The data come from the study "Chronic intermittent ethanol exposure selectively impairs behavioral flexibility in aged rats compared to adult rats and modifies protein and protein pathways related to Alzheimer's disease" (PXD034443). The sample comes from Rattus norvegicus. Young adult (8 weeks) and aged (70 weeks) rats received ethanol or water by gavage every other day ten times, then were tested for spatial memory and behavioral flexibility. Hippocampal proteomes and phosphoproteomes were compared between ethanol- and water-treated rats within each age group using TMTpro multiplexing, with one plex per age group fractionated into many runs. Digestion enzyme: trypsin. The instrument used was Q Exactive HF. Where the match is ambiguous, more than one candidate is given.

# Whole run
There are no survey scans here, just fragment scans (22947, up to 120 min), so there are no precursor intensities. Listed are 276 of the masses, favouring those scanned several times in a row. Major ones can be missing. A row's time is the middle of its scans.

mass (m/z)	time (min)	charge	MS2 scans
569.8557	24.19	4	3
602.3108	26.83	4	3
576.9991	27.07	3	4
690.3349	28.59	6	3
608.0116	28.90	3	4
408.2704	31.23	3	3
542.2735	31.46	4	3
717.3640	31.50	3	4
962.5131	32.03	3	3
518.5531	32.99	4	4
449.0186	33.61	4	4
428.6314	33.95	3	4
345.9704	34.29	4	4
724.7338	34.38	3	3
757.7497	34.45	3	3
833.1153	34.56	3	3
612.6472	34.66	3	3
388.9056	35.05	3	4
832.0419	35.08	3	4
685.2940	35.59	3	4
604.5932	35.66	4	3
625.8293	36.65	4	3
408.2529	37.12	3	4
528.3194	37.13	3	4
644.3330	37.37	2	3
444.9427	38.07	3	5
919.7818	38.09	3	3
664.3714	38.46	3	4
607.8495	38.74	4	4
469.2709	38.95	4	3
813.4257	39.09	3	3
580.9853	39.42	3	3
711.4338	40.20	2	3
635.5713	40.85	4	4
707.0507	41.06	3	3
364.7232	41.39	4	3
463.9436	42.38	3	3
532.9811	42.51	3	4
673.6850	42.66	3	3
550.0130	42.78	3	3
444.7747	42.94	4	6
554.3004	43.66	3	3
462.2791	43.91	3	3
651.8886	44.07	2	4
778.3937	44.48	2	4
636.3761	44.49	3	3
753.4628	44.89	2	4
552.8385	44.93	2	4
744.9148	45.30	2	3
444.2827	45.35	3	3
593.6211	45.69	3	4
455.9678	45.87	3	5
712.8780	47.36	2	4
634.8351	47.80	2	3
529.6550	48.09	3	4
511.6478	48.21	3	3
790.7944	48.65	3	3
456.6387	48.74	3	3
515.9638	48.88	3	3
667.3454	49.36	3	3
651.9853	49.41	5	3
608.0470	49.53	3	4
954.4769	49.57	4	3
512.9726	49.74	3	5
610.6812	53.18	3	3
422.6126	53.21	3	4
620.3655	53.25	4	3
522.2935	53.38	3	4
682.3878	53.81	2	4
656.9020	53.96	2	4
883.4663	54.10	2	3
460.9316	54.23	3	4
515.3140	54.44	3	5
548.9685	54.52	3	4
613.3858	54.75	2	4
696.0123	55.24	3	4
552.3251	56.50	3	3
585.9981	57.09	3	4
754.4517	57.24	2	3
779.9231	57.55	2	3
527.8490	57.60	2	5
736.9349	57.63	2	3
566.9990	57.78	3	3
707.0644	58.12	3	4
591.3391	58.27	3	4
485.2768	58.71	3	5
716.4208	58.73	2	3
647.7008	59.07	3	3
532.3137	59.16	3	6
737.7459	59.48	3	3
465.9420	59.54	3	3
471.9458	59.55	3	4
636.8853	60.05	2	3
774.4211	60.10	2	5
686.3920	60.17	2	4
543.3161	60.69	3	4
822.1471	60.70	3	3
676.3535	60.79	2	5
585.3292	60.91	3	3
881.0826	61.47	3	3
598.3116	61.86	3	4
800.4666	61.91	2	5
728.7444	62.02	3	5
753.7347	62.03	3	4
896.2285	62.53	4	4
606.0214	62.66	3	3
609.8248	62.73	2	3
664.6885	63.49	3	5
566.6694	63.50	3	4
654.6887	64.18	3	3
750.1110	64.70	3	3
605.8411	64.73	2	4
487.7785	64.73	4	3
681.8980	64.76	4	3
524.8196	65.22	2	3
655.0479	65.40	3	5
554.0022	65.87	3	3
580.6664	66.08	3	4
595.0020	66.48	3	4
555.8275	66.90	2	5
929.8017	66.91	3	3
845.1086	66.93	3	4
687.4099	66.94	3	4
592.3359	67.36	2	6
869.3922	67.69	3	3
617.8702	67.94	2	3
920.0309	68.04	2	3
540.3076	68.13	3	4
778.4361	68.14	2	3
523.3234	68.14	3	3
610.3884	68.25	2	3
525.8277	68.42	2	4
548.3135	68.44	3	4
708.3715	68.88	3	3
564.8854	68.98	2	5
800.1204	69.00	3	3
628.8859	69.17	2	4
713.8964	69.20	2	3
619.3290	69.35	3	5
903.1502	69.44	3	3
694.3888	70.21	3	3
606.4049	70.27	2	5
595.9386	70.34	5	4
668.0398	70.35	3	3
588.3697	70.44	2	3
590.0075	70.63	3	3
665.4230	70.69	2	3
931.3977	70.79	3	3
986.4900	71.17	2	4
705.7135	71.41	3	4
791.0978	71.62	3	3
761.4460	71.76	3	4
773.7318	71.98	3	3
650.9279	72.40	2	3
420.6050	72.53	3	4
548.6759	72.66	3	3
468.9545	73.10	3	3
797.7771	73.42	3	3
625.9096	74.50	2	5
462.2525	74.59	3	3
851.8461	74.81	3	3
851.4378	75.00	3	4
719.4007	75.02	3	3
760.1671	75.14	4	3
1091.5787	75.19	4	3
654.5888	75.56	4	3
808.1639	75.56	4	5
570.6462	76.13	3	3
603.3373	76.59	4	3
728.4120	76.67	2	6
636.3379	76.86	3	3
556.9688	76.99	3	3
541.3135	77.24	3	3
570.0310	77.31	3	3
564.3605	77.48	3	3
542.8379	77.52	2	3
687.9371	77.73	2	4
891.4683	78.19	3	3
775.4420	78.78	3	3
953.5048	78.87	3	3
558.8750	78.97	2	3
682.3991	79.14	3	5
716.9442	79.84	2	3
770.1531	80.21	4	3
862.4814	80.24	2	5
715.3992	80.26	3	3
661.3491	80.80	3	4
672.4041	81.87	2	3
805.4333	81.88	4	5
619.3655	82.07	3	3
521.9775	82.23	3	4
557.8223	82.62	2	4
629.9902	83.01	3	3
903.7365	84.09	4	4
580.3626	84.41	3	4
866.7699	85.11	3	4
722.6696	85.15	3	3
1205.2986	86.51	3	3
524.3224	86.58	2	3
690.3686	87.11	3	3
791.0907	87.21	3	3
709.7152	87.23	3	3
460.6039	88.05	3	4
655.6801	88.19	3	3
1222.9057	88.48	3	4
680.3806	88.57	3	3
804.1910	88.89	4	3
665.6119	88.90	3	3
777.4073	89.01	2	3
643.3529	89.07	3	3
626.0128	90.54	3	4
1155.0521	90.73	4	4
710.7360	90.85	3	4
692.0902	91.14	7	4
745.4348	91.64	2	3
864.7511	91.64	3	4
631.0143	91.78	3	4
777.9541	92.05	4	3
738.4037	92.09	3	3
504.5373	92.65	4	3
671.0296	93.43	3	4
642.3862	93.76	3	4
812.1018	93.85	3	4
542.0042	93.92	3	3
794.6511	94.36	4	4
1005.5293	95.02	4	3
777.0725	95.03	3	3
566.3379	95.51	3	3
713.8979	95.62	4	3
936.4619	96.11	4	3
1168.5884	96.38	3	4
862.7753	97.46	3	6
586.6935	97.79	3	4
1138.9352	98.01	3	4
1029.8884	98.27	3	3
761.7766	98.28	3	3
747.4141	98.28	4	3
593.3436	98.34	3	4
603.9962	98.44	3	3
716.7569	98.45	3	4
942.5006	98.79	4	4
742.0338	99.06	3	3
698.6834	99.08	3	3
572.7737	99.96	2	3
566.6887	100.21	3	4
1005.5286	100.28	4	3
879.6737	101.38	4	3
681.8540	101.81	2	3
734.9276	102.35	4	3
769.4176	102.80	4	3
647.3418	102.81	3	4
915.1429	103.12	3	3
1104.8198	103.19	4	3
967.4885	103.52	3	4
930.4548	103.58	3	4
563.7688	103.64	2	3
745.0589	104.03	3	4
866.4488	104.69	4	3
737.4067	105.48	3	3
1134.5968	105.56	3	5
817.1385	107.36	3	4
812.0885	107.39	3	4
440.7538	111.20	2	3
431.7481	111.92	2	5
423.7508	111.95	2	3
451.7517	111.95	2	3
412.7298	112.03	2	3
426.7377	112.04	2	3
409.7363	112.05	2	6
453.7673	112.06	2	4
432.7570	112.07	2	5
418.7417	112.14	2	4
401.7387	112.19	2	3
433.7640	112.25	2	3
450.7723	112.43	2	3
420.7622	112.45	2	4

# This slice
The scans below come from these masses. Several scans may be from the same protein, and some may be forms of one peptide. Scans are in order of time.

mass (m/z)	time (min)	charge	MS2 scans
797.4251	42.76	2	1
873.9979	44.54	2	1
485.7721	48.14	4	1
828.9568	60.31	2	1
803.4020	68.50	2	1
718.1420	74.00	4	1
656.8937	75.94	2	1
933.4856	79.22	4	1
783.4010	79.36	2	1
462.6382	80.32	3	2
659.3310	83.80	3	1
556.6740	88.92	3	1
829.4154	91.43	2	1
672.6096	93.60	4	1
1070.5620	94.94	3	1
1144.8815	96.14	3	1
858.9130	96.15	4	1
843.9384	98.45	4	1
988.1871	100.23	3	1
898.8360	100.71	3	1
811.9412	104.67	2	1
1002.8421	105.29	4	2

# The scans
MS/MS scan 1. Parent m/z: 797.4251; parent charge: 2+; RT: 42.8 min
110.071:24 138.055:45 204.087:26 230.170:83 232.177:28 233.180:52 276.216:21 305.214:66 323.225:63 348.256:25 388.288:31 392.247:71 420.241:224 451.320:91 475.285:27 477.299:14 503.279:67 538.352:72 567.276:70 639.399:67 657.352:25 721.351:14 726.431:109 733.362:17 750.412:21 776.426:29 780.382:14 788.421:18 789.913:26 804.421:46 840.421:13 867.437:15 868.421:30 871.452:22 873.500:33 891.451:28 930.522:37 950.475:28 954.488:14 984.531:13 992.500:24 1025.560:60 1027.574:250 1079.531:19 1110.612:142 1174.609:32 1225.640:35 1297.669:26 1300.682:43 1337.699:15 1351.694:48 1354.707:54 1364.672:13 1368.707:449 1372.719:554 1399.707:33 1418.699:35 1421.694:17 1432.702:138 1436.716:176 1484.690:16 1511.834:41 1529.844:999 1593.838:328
Match: [+304.2071]-DM[+15.9949]PGFSTSK[+304.2071], 99%
Fragment annotation: 305.214: whole tag; 392.247: a1; 420.241: b1; 451.320: y1; 503.279: b2-CH4SO; 538.352: y2; 567.276: b2; 639.399: y3; 657.352: b4-CH4SO; 721.351: b4; 726.431: y4; 788.421: precursor-H2O^2; 804.421: b5-CH4SO; 840.421: a5; 868.421: b5; 873.500: y5; 891.451: b6-CH4SO; 930.522: y6; 992.500: b7-CH4SO; 1027.574: y7; 1079.531: b8-CH4SO; 1110.612: y8-CH4SO; 1174.609: y8; 1593.838: precursor

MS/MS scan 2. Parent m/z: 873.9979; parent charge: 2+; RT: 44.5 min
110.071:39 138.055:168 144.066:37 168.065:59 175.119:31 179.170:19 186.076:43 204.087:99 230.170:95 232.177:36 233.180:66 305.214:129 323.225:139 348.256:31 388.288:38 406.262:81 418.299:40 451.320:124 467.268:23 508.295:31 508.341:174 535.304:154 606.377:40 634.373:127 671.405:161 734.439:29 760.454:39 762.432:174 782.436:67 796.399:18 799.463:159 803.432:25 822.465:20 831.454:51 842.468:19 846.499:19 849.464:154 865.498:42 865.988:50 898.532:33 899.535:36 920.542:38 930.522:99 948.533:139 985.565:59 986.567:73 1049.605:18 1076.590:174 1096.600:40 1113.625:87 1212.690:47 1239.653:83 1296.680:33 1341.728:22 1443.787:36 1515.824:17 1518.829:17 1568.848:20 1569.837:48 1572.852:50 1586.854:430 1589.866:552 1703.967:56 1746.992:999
Match: [+304.2071]-TEVQSVQYGK[+304.2071], 99%
Fragment annotation: 305.214: whole tag; 406.262: b1; 451.320: y1; 508.341: y2; 535.304: b2; 606.377: a3; 634.373: b3; 671.405: y3; 734.439: a4; 762.432: b4; 782.436: y4-NH3; 799.463: y4; 831.454: b5-H2O; 849.464: b5; 898.532: y5; 899.535: y5 M+1; 920.542: a6; 930.522: b6-H2O; 948.533: b6; 985.565: y6; 986.567: y6 M+1; 1076.590: b7; 1096.600: y7-NH3; 1113.625: y7; 1212.690: y8; 1239.653: b8; 1296.680: b9; 1341.728: y9; 1746.992: precursor

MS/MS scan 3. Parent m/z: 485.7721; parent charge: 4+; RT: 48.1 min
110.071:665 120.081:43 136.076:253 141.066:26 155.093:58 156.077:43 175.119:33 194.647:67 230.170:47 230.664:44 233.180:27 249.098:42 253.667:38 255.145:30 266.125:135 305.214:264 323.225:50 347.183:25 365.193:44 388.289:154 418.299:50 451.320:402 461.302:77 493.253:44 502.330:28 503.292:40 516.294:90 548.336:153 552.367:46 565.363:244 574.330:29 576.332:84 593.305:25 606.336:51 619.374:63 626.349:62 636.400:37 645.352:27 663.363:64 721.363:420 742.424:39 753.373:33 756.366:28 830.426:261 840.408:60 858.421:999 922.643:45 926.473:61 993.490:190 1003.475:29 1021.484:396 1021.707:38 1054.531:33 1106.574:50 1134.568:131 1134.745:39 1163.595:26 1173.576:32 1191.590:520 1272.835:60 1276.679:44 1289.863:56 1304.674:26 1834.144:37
Match: HQVQIDHYLGLANK[+304.2071], 99%
Fragment annotation: 110.071: imm. H; 136.076: imm. Y; 249.098: b2-NH3; 266.125: b2; 305.214: whole tag; 347.183: b3-H2O; 365.193: b3; 451.320: y1; 493.253: b4; 548.336: y2-NH3; 565.363: y2; 606.336: b5; 619.374: y3-NH3; 636.400: y3; 721.363: b6; 830.426: a7; 840.408: b7-H2O; 858.421: b7; 993.490: a8; 1003.475: b8-H2O; 1021.484: b8; 1106.574: a9; 1134.568: b9; 1163.595: a10; 1173.576: b10-H2O; 1191.590: b10; 1276.679: a11; 1304.674: b11

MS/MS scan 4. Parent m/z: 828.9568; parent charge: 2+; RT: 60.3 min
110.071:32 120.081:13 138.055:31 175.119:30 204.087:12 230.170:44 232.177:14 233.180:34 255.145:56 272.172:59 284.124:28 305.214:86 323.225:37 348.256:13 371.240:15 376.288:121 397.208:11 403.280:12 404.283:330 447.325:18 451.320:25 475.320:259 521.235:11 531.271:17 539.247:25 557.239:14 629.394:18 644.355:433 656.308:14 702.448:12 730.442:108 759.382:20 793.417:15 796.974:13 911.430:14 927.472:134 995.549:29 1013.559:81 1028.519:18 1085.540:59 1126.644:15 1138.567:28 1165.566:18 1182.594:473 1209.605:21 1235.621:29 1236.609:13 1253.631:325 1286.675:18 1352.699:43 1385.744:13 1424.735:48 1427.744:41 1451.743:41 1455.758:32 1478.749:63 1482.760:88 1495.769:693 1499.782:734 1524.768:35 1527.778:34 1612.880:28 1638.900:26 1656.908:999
Match: [+304.2071]-VAPGTPADLC[+57.0215]VPR, 99%
Fragment annotation: 175.119: y1; 255.145: y2-NH3; 272.172: y2; 284.124: internal PAD; 305.214: whole tag; 371.240: y3; 376.288: a1; 397.208: internal PADL; 404.283: b1; 447.325: a2; 475.320: b2; 531.271: y4; 539.247: internal PGTPAD; 557.239: internal PADLC[+57.0215]; 629.394: b4; 644.355: y5; 656.308: internal PADLC[+57.0215]V; 702.448: a5; 730.442: b5; 759.382: y6; 927.472: y8; 995.549: b8-H2O; 1013.559: b8; 1028.519: y9; 1085.540: y10; 1126.644: b9; 1165.566: y11-NH3; 1182.594: y11; 1235.621: y12-H2O; 1236.609: y12-NH3; 1253.631: y12; 1286.675: b10; 1385.744: b11; 1656.908: precursor

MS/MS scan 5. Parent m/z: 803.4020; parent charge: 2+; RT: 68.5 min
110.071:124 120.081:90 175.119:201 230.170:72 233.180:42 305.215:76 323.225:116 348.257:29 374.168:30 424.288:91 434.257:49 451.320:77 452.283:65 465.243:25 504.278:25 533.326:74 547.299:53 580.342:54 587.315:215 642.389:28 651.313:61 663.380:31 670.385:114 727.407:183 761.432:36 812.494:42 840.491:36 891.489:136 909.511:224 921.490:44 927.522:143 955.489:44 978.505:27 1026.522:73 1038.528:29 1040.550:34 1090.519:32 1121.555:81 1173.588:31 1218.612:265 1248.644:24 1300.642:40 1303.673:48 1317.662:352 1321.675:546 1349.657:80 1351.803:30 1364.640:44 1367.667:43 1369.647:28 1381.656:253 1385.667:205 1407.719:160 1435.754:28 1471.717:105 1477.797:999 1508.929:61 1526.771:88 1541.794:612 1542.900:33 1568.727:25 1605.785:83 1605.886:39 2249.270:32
Match: [+304.2071]-FGAM[+15.9949]LDM[+15.9949]LTDR, 90%
Fragment annotation: 120.081: imm. F; 175.119: y1; 305.215: whole tag; 374.168: y3-NH3; 424.288: a1; 452.283: b1; 504.278: y4; 580.342: b3; 587.315: y5-CH4SO; 651.313: y5; 663.380: b4-CH4SO; 891.489: b6-CH4SO; 955.489: b6; 1038.528: b7-CH4SO; 1090.519: y10-CH4SO; 1605.785: precursor

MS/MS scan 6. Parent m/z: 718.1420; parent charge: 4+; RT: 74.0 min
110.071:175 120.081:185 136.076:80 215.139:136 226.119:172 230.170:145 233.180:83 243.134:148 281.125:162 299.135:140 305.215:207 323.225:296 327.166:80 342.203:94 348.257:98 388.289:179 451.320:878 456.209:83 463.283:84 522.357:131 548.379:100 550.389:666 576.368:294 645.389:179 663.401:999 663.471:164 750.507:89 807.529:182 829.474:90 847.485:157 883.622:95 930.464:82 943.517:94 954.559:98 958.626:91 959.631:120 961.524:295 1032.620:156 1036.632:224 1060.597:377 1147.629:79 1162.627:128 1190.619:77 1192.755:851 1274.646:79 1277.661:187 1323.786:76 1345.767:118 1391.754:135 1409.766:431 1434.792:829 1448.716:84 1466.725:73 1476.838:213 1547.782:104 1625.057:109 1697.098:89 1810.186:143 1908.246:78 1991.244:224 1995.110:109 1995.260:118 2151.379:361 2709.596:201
Match: [+304.2071]-ASISPSNVSALEPQTEM[+15.9949]GSIVK[+304.2071], 99%
Fragment annotation: 215.139: internal LE-CO; 226.119: internal PQ; 243.134: internal LE; 281.125: internal PSN-H2O; 299.135: internal PSN; 305.215: whole tag; 327.166: internal PQT; 348.257: a1; 451.320: y1; 456.209: internal EPQT; 463.283: b2; 550.389: y2; 576.368: b3; 645.389: b4-H2O; 663.401: b4; 663.471: y3; 750.507: y4; 807.529: y5; 829.474: b6-H2O; 847.485: b6; 943.517: b7-H2O; 954.559: y6; 961.524: b7; 1060.597: b8; 1147.629: b9; 1345.767: y10-CH4SO; 1391.754: y10-H2O; 1409.766: y10

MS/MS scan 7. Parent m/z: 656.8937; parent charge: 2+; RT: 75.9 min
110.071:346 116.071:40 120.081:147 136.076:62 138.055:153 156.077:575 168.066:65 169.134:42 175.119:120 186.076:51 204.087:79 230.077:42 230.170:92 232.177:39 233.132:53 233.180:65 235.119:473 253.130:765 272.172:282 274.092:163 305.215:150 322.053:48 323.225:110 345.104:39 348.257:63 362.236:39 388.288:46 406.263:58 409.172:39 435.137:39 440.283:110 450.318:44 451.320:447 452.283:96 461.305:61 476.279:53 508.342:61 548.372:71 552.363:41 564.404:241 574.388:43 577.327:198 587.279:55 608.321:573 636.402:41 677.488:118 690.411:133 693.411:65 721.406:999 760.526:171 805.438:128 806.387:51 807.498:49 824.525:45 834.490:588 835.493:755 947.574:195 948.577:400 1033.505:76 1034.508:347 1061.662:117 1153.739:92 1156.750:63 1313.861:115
Match: [+304.2071]-TSDIIILPH, 99%
Fragment annotation: 110.071: imm. H; 156.077: y1; 235.119: y2-H2O; 253.130: y2; 305.215: whole tag; 406.263: b1; 608.321: b3; 693.411: a4; 721.406: b4; 834.490: b5; 947.574: b6

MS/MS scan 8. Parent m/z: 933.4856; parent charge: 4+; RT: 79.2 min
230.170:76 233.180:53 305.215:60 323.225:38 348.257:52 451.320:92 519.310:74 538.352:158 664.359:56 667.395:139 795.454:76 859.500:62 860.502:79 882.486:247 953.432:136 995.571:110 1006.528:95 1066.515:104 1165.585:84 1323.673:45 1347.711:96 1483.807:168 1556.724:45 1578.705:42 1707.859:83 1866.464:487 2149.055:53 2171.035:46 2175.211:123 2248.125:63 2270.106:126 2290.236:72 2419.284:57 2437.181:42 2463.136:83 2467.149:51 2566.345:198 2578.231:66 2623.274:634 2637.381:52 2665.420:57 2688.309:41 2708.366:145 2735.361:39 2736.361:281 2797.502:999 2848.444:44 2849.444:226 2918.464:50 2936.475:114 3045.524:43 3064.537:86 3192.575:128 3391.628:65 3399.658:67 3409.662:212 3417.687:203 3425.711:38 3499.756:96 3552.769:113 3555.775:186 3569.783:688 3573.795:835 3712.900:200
Match: no peptide assigned

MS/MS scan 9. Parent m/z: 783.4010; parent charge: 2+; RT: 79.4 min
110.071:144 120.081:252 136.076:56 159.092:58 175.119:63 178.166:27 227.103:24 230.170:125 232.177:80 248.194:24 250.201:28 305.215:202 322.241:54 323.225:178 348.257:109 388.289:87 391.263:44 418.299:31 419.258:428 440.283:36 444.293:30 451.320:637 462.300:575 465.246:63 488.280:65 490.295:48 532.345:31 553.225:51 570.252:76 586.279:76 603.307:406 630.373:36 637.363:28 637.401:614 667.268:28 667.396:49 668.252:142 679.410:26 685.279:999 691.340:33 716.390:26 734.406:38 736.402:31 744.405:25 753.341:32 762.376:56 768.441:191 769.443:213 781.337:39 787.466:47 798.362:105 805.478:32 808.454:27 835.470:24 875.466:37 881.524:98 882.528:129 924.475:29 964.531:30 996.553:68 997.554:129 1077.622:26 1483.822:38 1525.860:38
Match: [+304.2071]-NC[+47.9847]DLMWK[+304.2071], 90%
Fragment annotation: 159.092: imm. W; 305.215: whole tag; 391.263: a1; 419.258: b1; 451.320: y1; 553.225: b2-NH3; 570.252: b2; 637.401: y2; 667.268: b3-H2O; 668.252: b3-NH3; 685.279: b3; 768.441: y3; 781.337: b4-NH3; 798.362: b4; 881.524: y4; 996.553: y5

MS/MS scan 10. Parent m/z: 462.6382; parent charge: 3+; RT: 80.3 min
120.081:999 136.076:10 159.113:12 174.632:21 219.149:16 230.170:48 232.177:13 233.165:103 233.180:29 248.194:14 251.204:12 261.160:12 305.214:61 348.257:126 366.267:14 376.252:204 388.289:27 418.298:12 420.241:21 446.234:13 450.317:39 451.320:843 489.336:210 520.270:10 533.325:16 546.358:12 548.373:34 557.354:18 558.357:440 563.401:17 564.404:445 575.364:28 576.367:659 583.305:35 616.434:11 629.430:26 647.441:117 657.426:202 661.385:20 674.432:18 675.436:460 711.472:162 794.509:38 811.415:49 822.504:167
Match: [+304.2071]-AISVFIK[+304.2071], 45%; [+304.2071]-AISVFLK[+304.2071], 45%; [+304.2071]-ALSVFIK[+304.2071], 10%
Mass alone cannot separate the I and L versions.
Fragment annotation (first sequence): 120.081: imm. F; 233.165: internal FI-CO; 261.160: internal FI; 305.214: whole tag; 348.257: a1; 376.252: b1; 451.320: y1; 489.336: b2; 548.373: a3; 558.357: b3-H2O; 564.404: y2; 576.367: b3; 647.441: a4; 657.426: b4-H2O; 675.436: b4; 711.472: y3; 794.509: a5; 822.504: b5

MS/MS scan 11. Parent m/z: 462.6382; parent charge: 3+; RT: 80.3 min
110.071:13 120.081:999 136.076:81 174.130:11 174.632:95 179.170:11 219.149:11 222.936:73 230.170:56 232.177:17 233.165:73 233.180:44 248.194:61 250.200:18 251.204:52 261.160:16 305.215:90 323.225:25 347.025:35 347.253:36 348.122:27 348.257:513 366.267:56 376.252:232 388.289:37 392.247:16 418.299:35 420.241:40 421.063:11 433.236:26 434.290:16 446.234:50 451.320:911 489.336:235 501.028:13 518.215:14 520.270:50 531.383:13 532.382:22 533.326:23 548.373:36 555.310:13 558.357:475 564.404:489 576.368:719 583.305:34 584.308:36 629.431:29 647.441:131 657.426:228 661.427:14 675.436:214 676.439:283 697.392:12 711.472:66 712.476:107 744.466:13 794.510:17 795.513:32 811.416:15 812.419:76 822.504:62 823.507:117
Match: [+304.2071]-AISVFIK[+304.2071], 45%; [+304.2071]-AISVFLK[+304.2071], 45%; [+304.2071]-ALSVFIK[+304.2071], 10%
Mass alone cannot separate the I and L versions.
Fragment annotation (first sequence): 120.081: imm. F; 233.165: internal FI-CO; 261.160: internal FI; 305.215: whole tag; 348.257: a1; 376.252: b1; 434.290: y1-NH3; 451.320: y1; 489.336: b2; 548.373: a3; 558.357: b3-H2O; 564.404: y2; 576.368: b3; 647.441: a4; 657.426: b4-H2O; 675.436: b4; 711.472: y3; 794.510: a5; 822.504: b5

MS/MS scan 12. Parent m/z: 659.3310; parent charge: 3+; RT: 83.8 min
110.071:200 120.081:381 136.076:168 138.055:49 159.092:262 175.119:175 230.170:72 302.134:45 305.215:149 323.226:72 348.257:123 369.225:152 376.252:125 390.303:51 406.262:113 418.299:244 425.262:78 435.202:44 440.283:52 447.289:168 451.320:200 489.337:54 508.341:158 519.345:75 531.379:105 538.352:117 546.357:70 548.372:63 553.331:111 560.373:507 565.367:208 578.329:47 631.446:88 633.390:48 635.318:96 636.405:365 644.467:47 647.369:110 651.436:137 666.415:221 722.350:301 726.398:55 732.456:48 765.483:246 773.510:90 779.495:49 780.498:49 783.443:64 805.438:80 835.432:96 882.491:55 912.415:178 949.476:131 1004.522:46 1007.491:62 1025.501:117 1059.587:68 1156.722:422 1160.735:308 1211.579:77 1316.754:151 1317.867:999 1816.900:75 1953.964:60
Match: [+304.2071]-IFAM[+15.9949]DENLSSIMER, 99%
Fragment annotation: 120.081: imm. F; 175.119: y1; 305.215: whole tag; 390.303: a1; 418.299: b1; 435.202: y3; 565.367: b2; 635.318: y5; 636.405: b3; 722.350: y6; 783.443: b4; 835.432: y7; 949.476: y8

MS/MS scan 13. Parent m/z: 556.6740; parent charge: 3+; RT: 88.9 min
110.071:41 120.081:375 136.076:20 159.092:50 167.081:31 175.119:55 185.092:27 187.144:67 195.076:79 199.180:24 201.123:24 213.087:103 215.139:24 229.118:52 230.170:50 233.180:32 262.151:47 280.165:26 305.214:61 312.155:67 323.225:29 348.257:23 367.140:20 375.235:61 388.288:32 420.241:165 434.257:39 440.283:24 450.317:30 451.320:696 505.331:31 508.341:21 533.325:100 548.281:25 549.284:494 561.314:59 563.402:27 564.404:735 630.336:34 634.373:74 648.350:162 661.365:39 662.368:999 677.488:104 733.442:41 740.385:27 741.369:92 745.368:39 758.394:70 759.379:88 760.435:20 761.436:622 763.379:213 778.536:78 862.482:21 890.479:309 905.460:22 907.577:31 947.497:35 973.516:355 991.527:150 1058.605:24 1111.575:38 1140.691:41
Match: [+304.2071]-EDIVETLLK[+304.2071], 99%
Fragment annotation: 187.144: internal TL-CO; 201.123: internal DI-CO; 215.139: internal TL; 229.118: internal DI; 305.214: whole tag; 434.257: b1; 451.320: y1; 549.284: b2; 564.404: y2; 634.373: a3; 662.368: b3; 677.488: y3; 733.442: a4; 761.436: b4; 778.536: y4; 862.482: a5; 890.479: b5; 907.577: y5; 973.516: b6-H2O; 991.527: b6

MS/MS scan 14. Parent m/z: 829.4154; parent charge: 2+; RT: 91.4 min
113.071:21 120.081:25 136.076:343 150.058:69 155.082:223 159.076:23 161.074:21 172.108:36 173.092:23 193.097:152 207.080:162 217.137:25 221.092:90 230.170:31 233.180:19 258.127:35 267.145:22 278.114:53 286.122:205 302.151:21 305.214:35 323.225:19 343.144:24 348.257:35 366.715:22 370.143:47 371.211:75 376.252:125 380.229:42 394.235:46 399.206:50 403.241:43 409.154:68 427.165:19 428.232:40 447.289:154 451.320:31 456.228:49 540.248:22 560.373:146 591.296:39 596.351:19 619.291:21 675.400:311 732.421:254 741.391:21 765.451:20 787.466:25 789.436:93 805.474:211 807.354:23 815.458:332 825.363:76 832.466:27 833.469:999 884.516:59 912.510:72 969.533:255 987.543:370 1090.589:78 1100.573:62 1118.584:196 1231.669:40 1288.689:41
Match: [+304.2071]-AALDGTPGMIGYGM, 99%
Fragment annotation: 136.076: imm. Y; 150.058: y1; 155.082: internal PG; 159.076: internal GT; 193.097: internal GY-CO; 207.080: y2; 221.092: internal GY; 278.114: internal GYG; 286.122: internal PGM; 302.151: internal GMI; 305.214: whole tag; 348.257: a1; 370.143: y3; 376.252: b1; 399.206: internal PGMI; 409.154: y4-H2O; 427.165: y4; 447.289: b2; 456.228: internal PGMIG; 540.248: y5; 560.373: b3; 619.291: internal PGMIGY; 675.400: b4; 732.421: b5; 805.474: a6; 815.458: b6-H2O; 825.363: y8; 833.469: b6; 912.510: b7-H2O; 969.533: b8-H2O; 987.543: b8; 1090.589: a9; 1100.573: b9-H2O; 1118.584: b9; 1231.669: b10; 1288.689: b11

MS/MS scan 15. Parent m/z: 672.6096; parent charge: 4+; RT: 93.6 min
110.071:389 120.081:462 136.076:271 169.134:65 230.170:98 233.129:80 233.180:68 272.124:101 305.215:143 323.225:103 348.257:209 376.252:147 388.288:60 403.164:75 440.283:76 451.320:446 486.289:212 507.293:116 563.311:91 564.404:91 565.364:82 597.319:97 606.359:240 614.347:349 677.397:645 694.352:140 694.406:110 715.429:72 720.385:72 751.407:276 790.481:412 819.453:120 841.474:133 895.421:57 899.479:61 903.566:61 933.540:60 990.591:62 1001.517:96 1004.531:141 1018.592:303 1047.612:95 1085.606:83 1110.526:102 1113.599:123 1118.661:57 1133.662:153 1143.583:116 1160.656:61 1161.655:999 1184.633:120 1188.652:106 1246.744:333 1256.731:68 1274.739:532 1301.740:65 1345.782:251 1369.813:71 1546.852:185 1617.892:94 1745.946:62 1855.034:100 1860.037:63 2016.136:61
Match: [+304.2071]-NSGMPSGAAAIAVLPVTLDTPMNR, 60%
Fragment annotation: 305.215: whole tag; 563.311: b3; 694.352: b4; 841.474: y16^2; 1143.583: y10
Another precursor seems to contribute: [+304.2071]-AMVALIDVFHQYSGR, charge 3, m/z 671.03; its peaks: 507.293: b2; 606.359: b3; 677.397: b4; 790.481: b5; 903.566: b6; 1018.592: b7

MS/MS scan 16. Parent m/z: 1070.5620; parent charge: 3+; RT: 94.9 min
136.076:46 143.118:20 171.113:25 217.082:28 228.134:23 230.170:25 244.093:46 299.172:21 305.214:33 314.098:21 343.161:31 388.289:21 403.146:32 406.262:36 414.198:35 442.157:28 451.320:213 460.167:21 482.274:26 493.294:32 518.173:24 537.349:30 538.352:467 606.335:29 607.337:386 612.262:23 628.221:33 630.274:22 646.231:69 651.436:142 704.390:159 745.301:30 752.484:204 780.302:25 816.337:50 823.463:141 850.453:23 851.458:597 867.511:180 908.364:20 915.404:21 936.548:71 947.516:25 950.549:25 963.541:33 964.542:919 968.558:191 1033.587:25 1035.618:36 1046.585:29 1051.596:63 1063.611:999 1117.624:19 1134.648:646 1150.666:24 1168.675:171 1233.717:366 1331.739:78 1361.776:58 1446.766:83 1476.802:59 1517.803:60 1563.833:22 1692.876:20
Match: [+304.2071]-TSNPFLVAVQDSEADYVTTDTLSK[+304.2071], 99%
Fragment annotation: 136.076: imm. Y; 143.118: internal VA-CO; 171.113: internal VA; 217.082: internal SE; 228.134: internal VQ; 244.093: internal QD; 299.172: internal AVQ; 305.214: whole tag; 343.161: internal VQD; 403.146: internal DSEA; 406.262: b1; 414.198: internal AVQD; 451.320: y1; 460.167: internal QDSE; 493.294: b2; 538.352: y2; 607.337: b3; 651.436: y3; 704.390: b4; 752.484: y4; 823.463: a5; 851.458: b5; 867.511: y5; 936.548: a6; 947.516: b6-NH3; 950.549: y6-H2O; 964.542: b6; 968.558: y6; 1035.618: a7; 1046.585: b7-NH3; 1051.596: y7-H2O; 1063.611: b7; 1117.624: b8-NH3; 1134.648: b8; 1150.666: y8-H2O; 1168.675: y8; 1233.717: b9; 1331.739: y9; 1361.776: b10; 1446.766: y10; 1476.802: b11; 1517.803: y11; 1563.833: b12; 1692.876: b13

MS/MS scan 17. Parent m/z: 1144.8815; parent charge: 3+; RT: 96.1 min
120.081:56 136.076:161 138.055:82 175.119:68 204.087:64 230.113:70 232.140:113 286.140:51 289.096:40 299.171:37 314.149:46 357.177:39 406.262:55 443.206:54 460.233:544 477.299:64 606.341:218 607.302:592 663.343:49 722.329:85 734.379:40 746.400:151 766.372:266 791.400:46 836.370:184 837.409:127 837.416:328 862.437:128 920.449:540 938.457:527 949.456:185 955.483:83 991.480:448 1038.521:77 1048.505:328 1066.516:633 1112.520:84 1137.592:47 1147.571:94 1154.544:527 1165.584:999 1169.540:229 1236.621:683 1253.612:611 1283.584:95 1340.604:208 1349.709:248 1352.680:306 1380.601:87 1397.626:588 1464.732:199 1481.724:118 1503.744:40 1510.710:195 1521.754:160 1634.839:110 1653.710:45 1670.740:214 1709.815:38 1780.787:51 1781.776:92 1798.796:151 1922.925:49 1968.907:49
Match: [+304.2071]-TAEC[+57.0215]ATQVALDGIQC[+57.0215]LGGNGYINDFPMGR, 99%
Fragment annotation: 120.081: imm. F; 136.076: imm. Y; 175.119: y1; 230.113: internal TQ; 232.140: y2; 286.140: internal LDG; 289.096: internal QC[+57.0215]; 299.171: internal QVA; 357.177: internal ALDG; 406.262: b1; 443.206: y4-NH3; 460.233: y4; 477.299: b2; 606.341: b3; 607.302: y5; 722.329: y6; 766.372: b4; 836.370: y7; 837.409: b5; 920.449: b6-H2O; 938.457: b6; 949.456: y8; 1038.521: a7; 1048.505: b7-H2O; 1066.516: b7; 1112.520: y9; 1137.592: a8; 1147.571: b8-H2O; 1165.584: b8; 1169.540: y10; 1236.621: b9; 1283.584: y11; 1340.604: y12; 1349.709: b10; 1380.601: y13-NH3; 1397.626: y13; 1464.732: b11; 1503.744: b12-H2O; 1510.710: y14; 1521.754: b12; 1634.839: b13; 1653.710: y15-NH3; 1670.740: y15; 1780.787: y16-H2O; 1781.776: y16-NH3; 1798.796: y16; 1922.925: b15; 1968.907: y18

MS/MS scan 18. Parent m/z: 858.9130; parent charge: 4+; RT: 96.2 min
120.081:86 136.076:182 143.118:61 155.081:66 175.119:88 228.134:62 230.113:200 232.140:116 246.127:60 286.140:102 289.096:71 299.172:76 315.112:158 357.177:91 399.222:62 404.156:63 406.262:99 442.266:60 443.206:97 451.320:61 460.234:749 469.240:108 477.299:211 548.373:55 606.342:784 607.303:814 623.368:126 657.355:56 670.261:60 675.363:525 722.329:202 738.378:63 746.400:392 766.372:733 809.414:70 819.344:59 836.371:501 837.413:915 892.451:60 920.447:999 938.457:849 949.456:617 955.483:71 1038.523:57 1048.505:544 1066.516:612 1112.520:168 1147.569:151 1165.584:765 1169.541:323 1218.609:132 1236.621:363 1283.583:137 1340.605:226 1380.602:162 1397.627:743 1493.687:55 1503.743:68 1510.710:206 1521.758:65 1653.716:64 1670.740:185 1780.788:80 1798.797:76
Same neutral mass as scan 17, at another charge and at about the same time. Shared peaks include that scan's y9, y10, y11, y12, y13, y14, y15 and y16.
Match: [+304.2071]-TAEC[+57.0215]ATQVALDGIQC[+57.0215]LGGNGYINDFPMGR, 99%
Fragment annotation: 120.081: imm. F; 136.076: imm. Y; 175.119: y1; 228.134: internal QV; 230.113: internal TQ; 232.140: y2; 286.140: internal LDG; 289.096: internal QC[+57.0215]; 299.172: internal QVA; 357.177: internal ALDG; 399.222: internal VALD; 406.262: b1; 443.206: y4-NH3; 460.234: y4; 477.299: b2; 606.342: b3; 607.303: y5; 722.329: y6; 738.378: a4; 766.372: b4; 809.414: a5; 819.344: y7-NH3; 836.371: y7; 837.413: b5; 920.447: b6-H2O; 938.457: b6; 949.456: y8; 1038.523: a7; 1048.505: b7-H2O; 1066.516: b7; 1112.520: y9; 1147.569: b8-H2O; 1165.584: b8; 1169.541: y10; 1218.609: b9-H2O; 1236.621: b9; 1283.583: y11; 1340.605: y12; 1380.602: y13-NH3; 1397.627: y13; 1493.687: y14-NH3; 1503.743: b12-H2O; 1510.710: y14; 1521.758: b12; 1653.716: y15-NH3; 1670.740: y15; 1780.788: y16-H2O; 1798.797: y16

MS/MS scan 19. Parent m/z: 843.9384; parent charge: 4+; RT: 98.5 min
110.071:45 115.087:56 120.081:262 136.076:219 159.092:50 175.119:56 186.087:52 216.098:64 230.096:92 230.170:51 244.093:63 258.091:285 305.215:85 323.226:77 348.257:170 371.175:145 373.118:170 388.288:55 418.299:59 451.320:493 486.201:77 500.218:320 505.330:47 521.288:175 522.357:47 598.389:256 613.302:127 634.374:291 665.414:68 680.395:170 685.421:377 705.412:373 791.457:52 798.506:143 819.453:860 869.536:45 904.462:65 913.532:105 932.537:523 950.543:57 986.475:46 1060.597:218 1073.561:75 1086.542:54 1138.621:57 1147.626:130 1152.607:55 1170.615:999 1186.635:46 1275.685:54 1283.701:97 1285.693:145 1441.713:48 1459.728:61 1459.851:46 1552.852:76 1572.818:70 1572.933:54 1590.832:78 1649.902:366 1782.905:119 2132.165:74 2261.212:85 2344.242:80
Match: [+304.2071]-SEIANIQSGADSLPC[+57.0215]LELPC[+57.0215]DLSFK[+304.2071], 99%
Fragment annotation: 120.081: imm. F; 186.087: internal AN; 216.098: internal QS; 230.096: internal PC[+57.0215]-CO; 244.093: internal GAD; 258.091: internal PC[+57.0215]; 305.215: whole tag; 371.175: internal LPC[+57.0215]; 373.118: internal PC[+57.0215]D; 451.320: y1; 486.201: internal LPC[+57.0215]D; 500.218: internal PC[+57.0215]LE; 521.288: b2; 598.389: y2; 613.302: internal PC[+57.0215]LEL; 634.374: b3; 685.421: y3; 705.412: b4; 791.457: a5; 798.506: y4; 819.453: b5; 913.532: y5; 932.537: b6; 1060.597: b7; 1073.561: y6; 1147.626: b8; 1152.607: y7-H2O; 1170.615: y7; 1186.635: b9-H2O; 1275.685: b10; 1283.701: y8; 1459.728: b12-H2O; 1572.818: b13-H2O; 1590.832: b13; 1782.905: y12

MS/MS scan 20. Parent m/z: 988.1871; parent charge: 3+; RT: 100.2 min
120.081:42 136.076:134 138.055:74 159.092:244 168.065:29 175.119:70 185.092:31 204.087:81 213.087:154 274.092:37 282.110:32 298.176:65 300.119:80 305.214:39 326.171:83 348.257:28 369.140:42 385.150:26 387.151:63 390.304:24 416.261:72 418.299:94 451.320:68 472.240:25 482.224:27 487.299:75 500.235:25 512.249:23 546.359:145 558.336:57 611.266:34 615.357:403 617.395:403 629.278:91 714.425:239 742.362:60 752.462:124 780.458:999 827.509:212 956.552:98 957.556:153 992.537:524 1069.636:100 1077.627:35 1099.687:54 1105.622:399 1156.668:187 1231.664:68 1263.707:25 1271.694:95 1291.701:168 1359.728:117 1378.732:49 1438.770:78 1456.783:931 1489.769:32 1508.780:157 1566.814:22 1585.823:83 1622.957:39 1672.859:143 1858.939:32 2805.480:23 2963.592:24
Match: [+304.2071]-LQAYPDIWSEPSDSLELVGAAGALR, 99%
Fragment annotation: 136.076: imm. Y; 159.092: imm. W; 175.119: y1; 185.092: internal PS; 213.087: internal PD; 282.110: internal PSD-H2O; 300.119: internal PSD; 305.214: whole tag; 326.171: internal PDI; 387.151: internal PSDS; 390.304: a1; 416.261: y4; 418.299: b1; 487.299: y5; 500.235: internal PSDSL; 512.249: internal PDIW; 546.359: b2; 558.336: y6; 615.357: y7; 617.395: b3; 629.278: internal PSDSLE; 714.425: y8; 752.462: a4; 780.458: b4; 827.509: y9; 956.552: y10; 992.537: b6; 1069.636: y11; 1077.627: a7; 1105.622: b7; 1156.668: y12; 1263.707: a8; 1271.694: y13; 1291.701: b8; 1378.732: b9; 1489.769: b10-H2O; 1566.814: y16-H2O

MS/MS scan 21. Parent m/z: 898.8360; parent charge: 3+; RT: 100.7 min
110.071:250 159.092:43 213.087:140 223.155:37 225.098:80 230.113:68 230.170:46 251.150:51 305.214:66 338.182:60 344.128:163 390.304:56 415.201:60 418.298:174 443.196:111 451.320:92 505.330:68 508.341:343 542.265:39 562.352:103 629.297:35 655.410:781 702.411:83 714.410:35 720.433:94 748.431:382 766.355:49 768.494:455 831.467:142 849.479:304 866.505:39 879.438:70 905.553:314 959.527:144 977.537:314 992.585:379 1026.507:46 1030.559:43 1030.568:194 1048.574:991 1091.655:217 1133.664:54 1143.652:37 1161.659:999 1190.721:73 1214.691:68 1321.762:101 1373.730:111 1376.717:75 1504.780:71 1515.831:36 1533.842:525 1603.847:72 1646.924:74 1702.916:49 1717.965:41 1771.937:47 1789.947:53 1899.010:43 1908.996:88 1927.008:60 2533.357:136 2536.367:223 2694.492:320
Match: [+304.2071]-ISGWTQALPDMVVSHLFGK[+304.2071], 99%
Fragment annotation: 110.071: imm. H; 159.092: imm. W; 213.087: internal PD; 223.155: internal HL-CO; 225.098: internal SH; 230.113: internal TQ; 251.150: internal HL; 305.214: whole tag; 338.182: internal SHL; 344.128: internal PDM; 390.304: a1; 418.298: b1; 443.196: internal PDMV; 451.320: y1; 505.330: b2; 508.341: y2; 542.265: internal PDMVV; 562.352: b3; 629.297: internal PDMVVS; 655.410: y3; 720.433: a4; 748.431: b4; 768.494: y4; 831.467: b5-H2O; 849.479: b5; 905.553: y5; 959.527: b6-H2O; 977.537: b6; 992.585: y6; 1030.568: b7-H2O; 1048.574: b7; 1091.655: y7; 1133.664: a8; 1143.652: b8-H2O; 1161.659: b8; 1190.721: y8; 1321.762: y9; 1373.730: b10; 1504.780: b11; 1515.831: y11-H2O; 1533.842: y11; 1603.847: b12; 1646.924: y12; 1702.916: b13; 1717.965: y13; 1771.937: b14-H2O; 1789.947: b14; 1899.010: a15; 1908.996: b15-H2O; 1927.008: b15; 2694.492: precursor

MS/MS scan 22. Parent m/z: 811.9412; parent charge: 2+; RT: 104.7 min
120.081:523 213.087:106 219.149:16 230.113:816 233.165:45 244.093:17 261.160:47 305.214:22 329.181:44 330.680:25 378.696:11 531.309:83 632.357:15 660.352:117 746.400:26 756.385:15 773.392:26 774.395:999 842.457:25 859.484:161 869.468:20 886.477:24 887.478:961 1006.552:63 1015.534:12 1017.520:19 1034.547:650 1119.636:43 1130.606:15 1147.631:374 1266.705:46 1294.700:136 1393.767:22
Match: [+304.2071]-PEENIFLFVPN, 99%
Fragment annotation: 120.081: imm. F; 213.087: y2-NH3; 230.113: y2; 233.165: internal IF-CO; 244.093: internal EN; 261.160: internal IF; 305.214: whole tag; 329.181: y3; 531.309: b2; 632.357: a3; 660.352: b3; 746.400: a4; 756.385: b4-H2O; 774.395: b4; 859.484: a5; 869.468: b5-H2O; 887.478: b5; 1006.552: a6; 1017.520: b6-NH3; 1034.547: b6; 1119.636: a7; 1130.606: b7-NH3; 1147.631: b7; 1266.705: a8; 1294.700: b8; 1393.767: b9

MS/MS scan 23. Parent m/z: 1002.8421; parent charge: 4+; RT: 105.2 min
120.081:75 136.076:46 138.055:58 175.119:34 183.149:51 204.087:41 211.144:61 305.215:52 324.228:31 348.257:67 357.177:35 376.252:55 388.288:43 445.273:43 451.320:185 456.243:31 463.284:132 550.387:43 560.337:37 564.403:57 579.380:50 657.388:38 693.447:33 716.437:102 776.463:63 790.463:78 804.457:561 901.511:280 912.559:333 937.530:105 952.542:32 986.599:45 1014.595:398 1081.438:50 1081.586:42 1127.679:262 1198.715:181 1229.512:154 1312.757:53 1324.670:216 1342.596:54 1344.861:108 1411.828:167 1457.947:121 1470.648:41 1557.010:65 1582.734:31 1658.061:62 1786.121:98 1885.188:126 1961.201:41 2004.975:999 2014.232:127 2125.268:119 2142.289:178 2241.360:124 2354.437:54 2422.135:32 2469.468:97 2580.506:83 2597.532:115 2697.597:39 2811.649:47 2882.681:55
Match: [+304.2071]-ASPPFPLIANVQDLVQEVQTVLK[+304.2071]PVHQK[+304.2071], 99%
Fragment annotation: 120.081: imm. F; 183.149: internal PL-CO; 211.144: internal PL; 305.215: whole tag; 324.228: internal PLI; 348.257: a1; 357.177: internal QDL; 376.252: b1; 445.273: b2-H2O; 451.320: y1; 456.243: internal VQDL; 463.284: b2; 560.337: b3; 579.380: y2; 657.388: b4; 716.437: y3; 776.463: a5; 804.457: b5; 901.511: b6; 912.559: y5; 986.599: a7; 1014.595: b7; 1127.679: b8; 1198.715: b9; 1312.757: b10; 1344.861: y6; 1411.828: b11; 1457.947: y7; 1557.010: y8; 1658.061: y9; 1786.121: y10; 1885.188: y11; 2014.232: y12; 2125.268: y13-NH3; 2142.289: y13; 2241.360: y14; 2354.437: y15; 2469.468: y16; 2580.506: y17-NH3; 2597.532: y17

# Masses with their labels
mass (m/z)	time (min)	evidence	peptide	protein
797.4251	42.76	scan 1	[+304.2071]-DM[+15.9949]PGFSTSK[+304.2071]	Ivd
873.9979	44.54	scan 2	[+304.2071]-TEVQSVQYGK[+304.2071]	Ptpn4
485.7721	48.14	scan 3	HQVQIDHYLGLANK[+304.2071]	Rtn4
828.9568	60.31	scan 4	[+304.2071]-VAPGTPADLC[+57.0215]VPR	Ptpn4
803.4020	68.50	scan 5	[+304.2071]-FGAM[+15.9949]LDM[+15.9949]LTDR	Cdipt
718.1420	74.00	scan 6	[+304.2071]-ASISPSNVSALEPQTEM[+15.9949]GSIVK[+304.2071]	Rtn4
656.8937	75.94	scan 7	[+304.2071]-TSDIIILPH	Cnnm2
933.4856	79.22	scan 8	unknown	-
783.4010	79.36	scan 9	[+304.2071]-NC[+47.9847]DLMWK[+304.2071]	Qdpr
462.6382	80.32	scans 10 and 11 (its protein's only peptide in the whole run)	[+304.2071]-AISVFIK[+304.2071] (I or L uncertain)	Adcyap1r1 (or a close relative) (rests on one peptide)
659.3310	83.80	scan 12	[+304.2071]-IFAM[+15.9949]DENLSSIMER	Usp15
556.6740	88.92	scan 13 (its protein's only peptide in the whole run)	[+304.2071]-EDIVETLLK[+304.2071]	Gbp2 (rests on one peptide)
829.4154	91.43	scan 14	[+304.2071]-AALDGTPGMIGYGM	Qdpr
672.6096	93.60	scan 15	[+304.2071]-NSGMPSGAAAIAVLPVTLDTPMNR (uncertain)	Qdpr, if the peptide is right
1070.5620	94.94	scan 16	[+304.2071]-TSNPFLVAVQDSEADYVTTDTLSK[+304.2071]	Rtn4
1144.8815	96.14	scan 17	[+304.2071]-TAEC[+57.0215]ATQVALDGIQC[+57.0215]LGGNGYINDFPMGR	Ivd
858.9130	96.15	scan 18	[+304.2071]-TAEC[+57.0215]ATQVALDGIQC[+57.0215]LGGNGYINDFPMGR	Ivd
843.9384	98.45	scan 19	[+304.2071]-SEIANIQSGADSLPC[+57.0215]LELPC[+57.0215]DLSFK[+304.2071]	Rtn4
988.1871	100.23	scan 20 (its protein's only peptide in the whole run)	[+304.2071]-LQAYPDIWSEPSDSLELVGAAGALR	Igsf1 (rests on one peptide)
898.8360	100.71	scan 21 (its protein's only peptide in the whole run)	[+304.2071]-ISGWTQALPDMVVSHLFGK[+304.2071]	Ndrg1 (rests on one peptide)
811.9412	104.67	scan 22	[+304.2071]-PEENIFLFVPN	Cdipt
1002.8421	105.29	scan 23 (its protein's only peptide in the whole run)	[+304.2071]-ASPPFPLIANVQDLVQEVQTVLK[+304.2071]PVHQK[+304.2071]	Pals1 (rests on one peptide)

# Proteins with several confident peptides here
- Scans 1, 17 and 18: 2 peptides of Isovaleryl-CoA dehydrogenase, mitochondrial (Ivd, P12007). These scans cover residues 231-239 and 365-393 of its 424 residues.
- Scans 2 and 4: 2 peptides of Tyrosine-protein phosphatase non-receptor type (Ptpn4, G3V6B9). These scans cover residues 344-353 and 554-566 of its 933 residues.
- Scans 3, 6, 16 and 19: 4 peptides of Reticulon-4 (Rtn4, Q9JK11). These scans cover residues 491-514, 871-895, 919-940 and 1129-1142 of its 1163 residues.
- Scans 5 and 22: 2 peptides of CDP-diacylglycerol--inositol 3-phosphatidyltransferase (Cdipt, P70500). These scans cover residues 2-12 and 63-73 of its 213 residues.
- Scans 9 and 14: 2 peptides of Dihydropteridine reductase (Qdpr, P11348). These scans cover residues 100-106 and 136-149 of its 241 residues. Scan 15 may belong here too.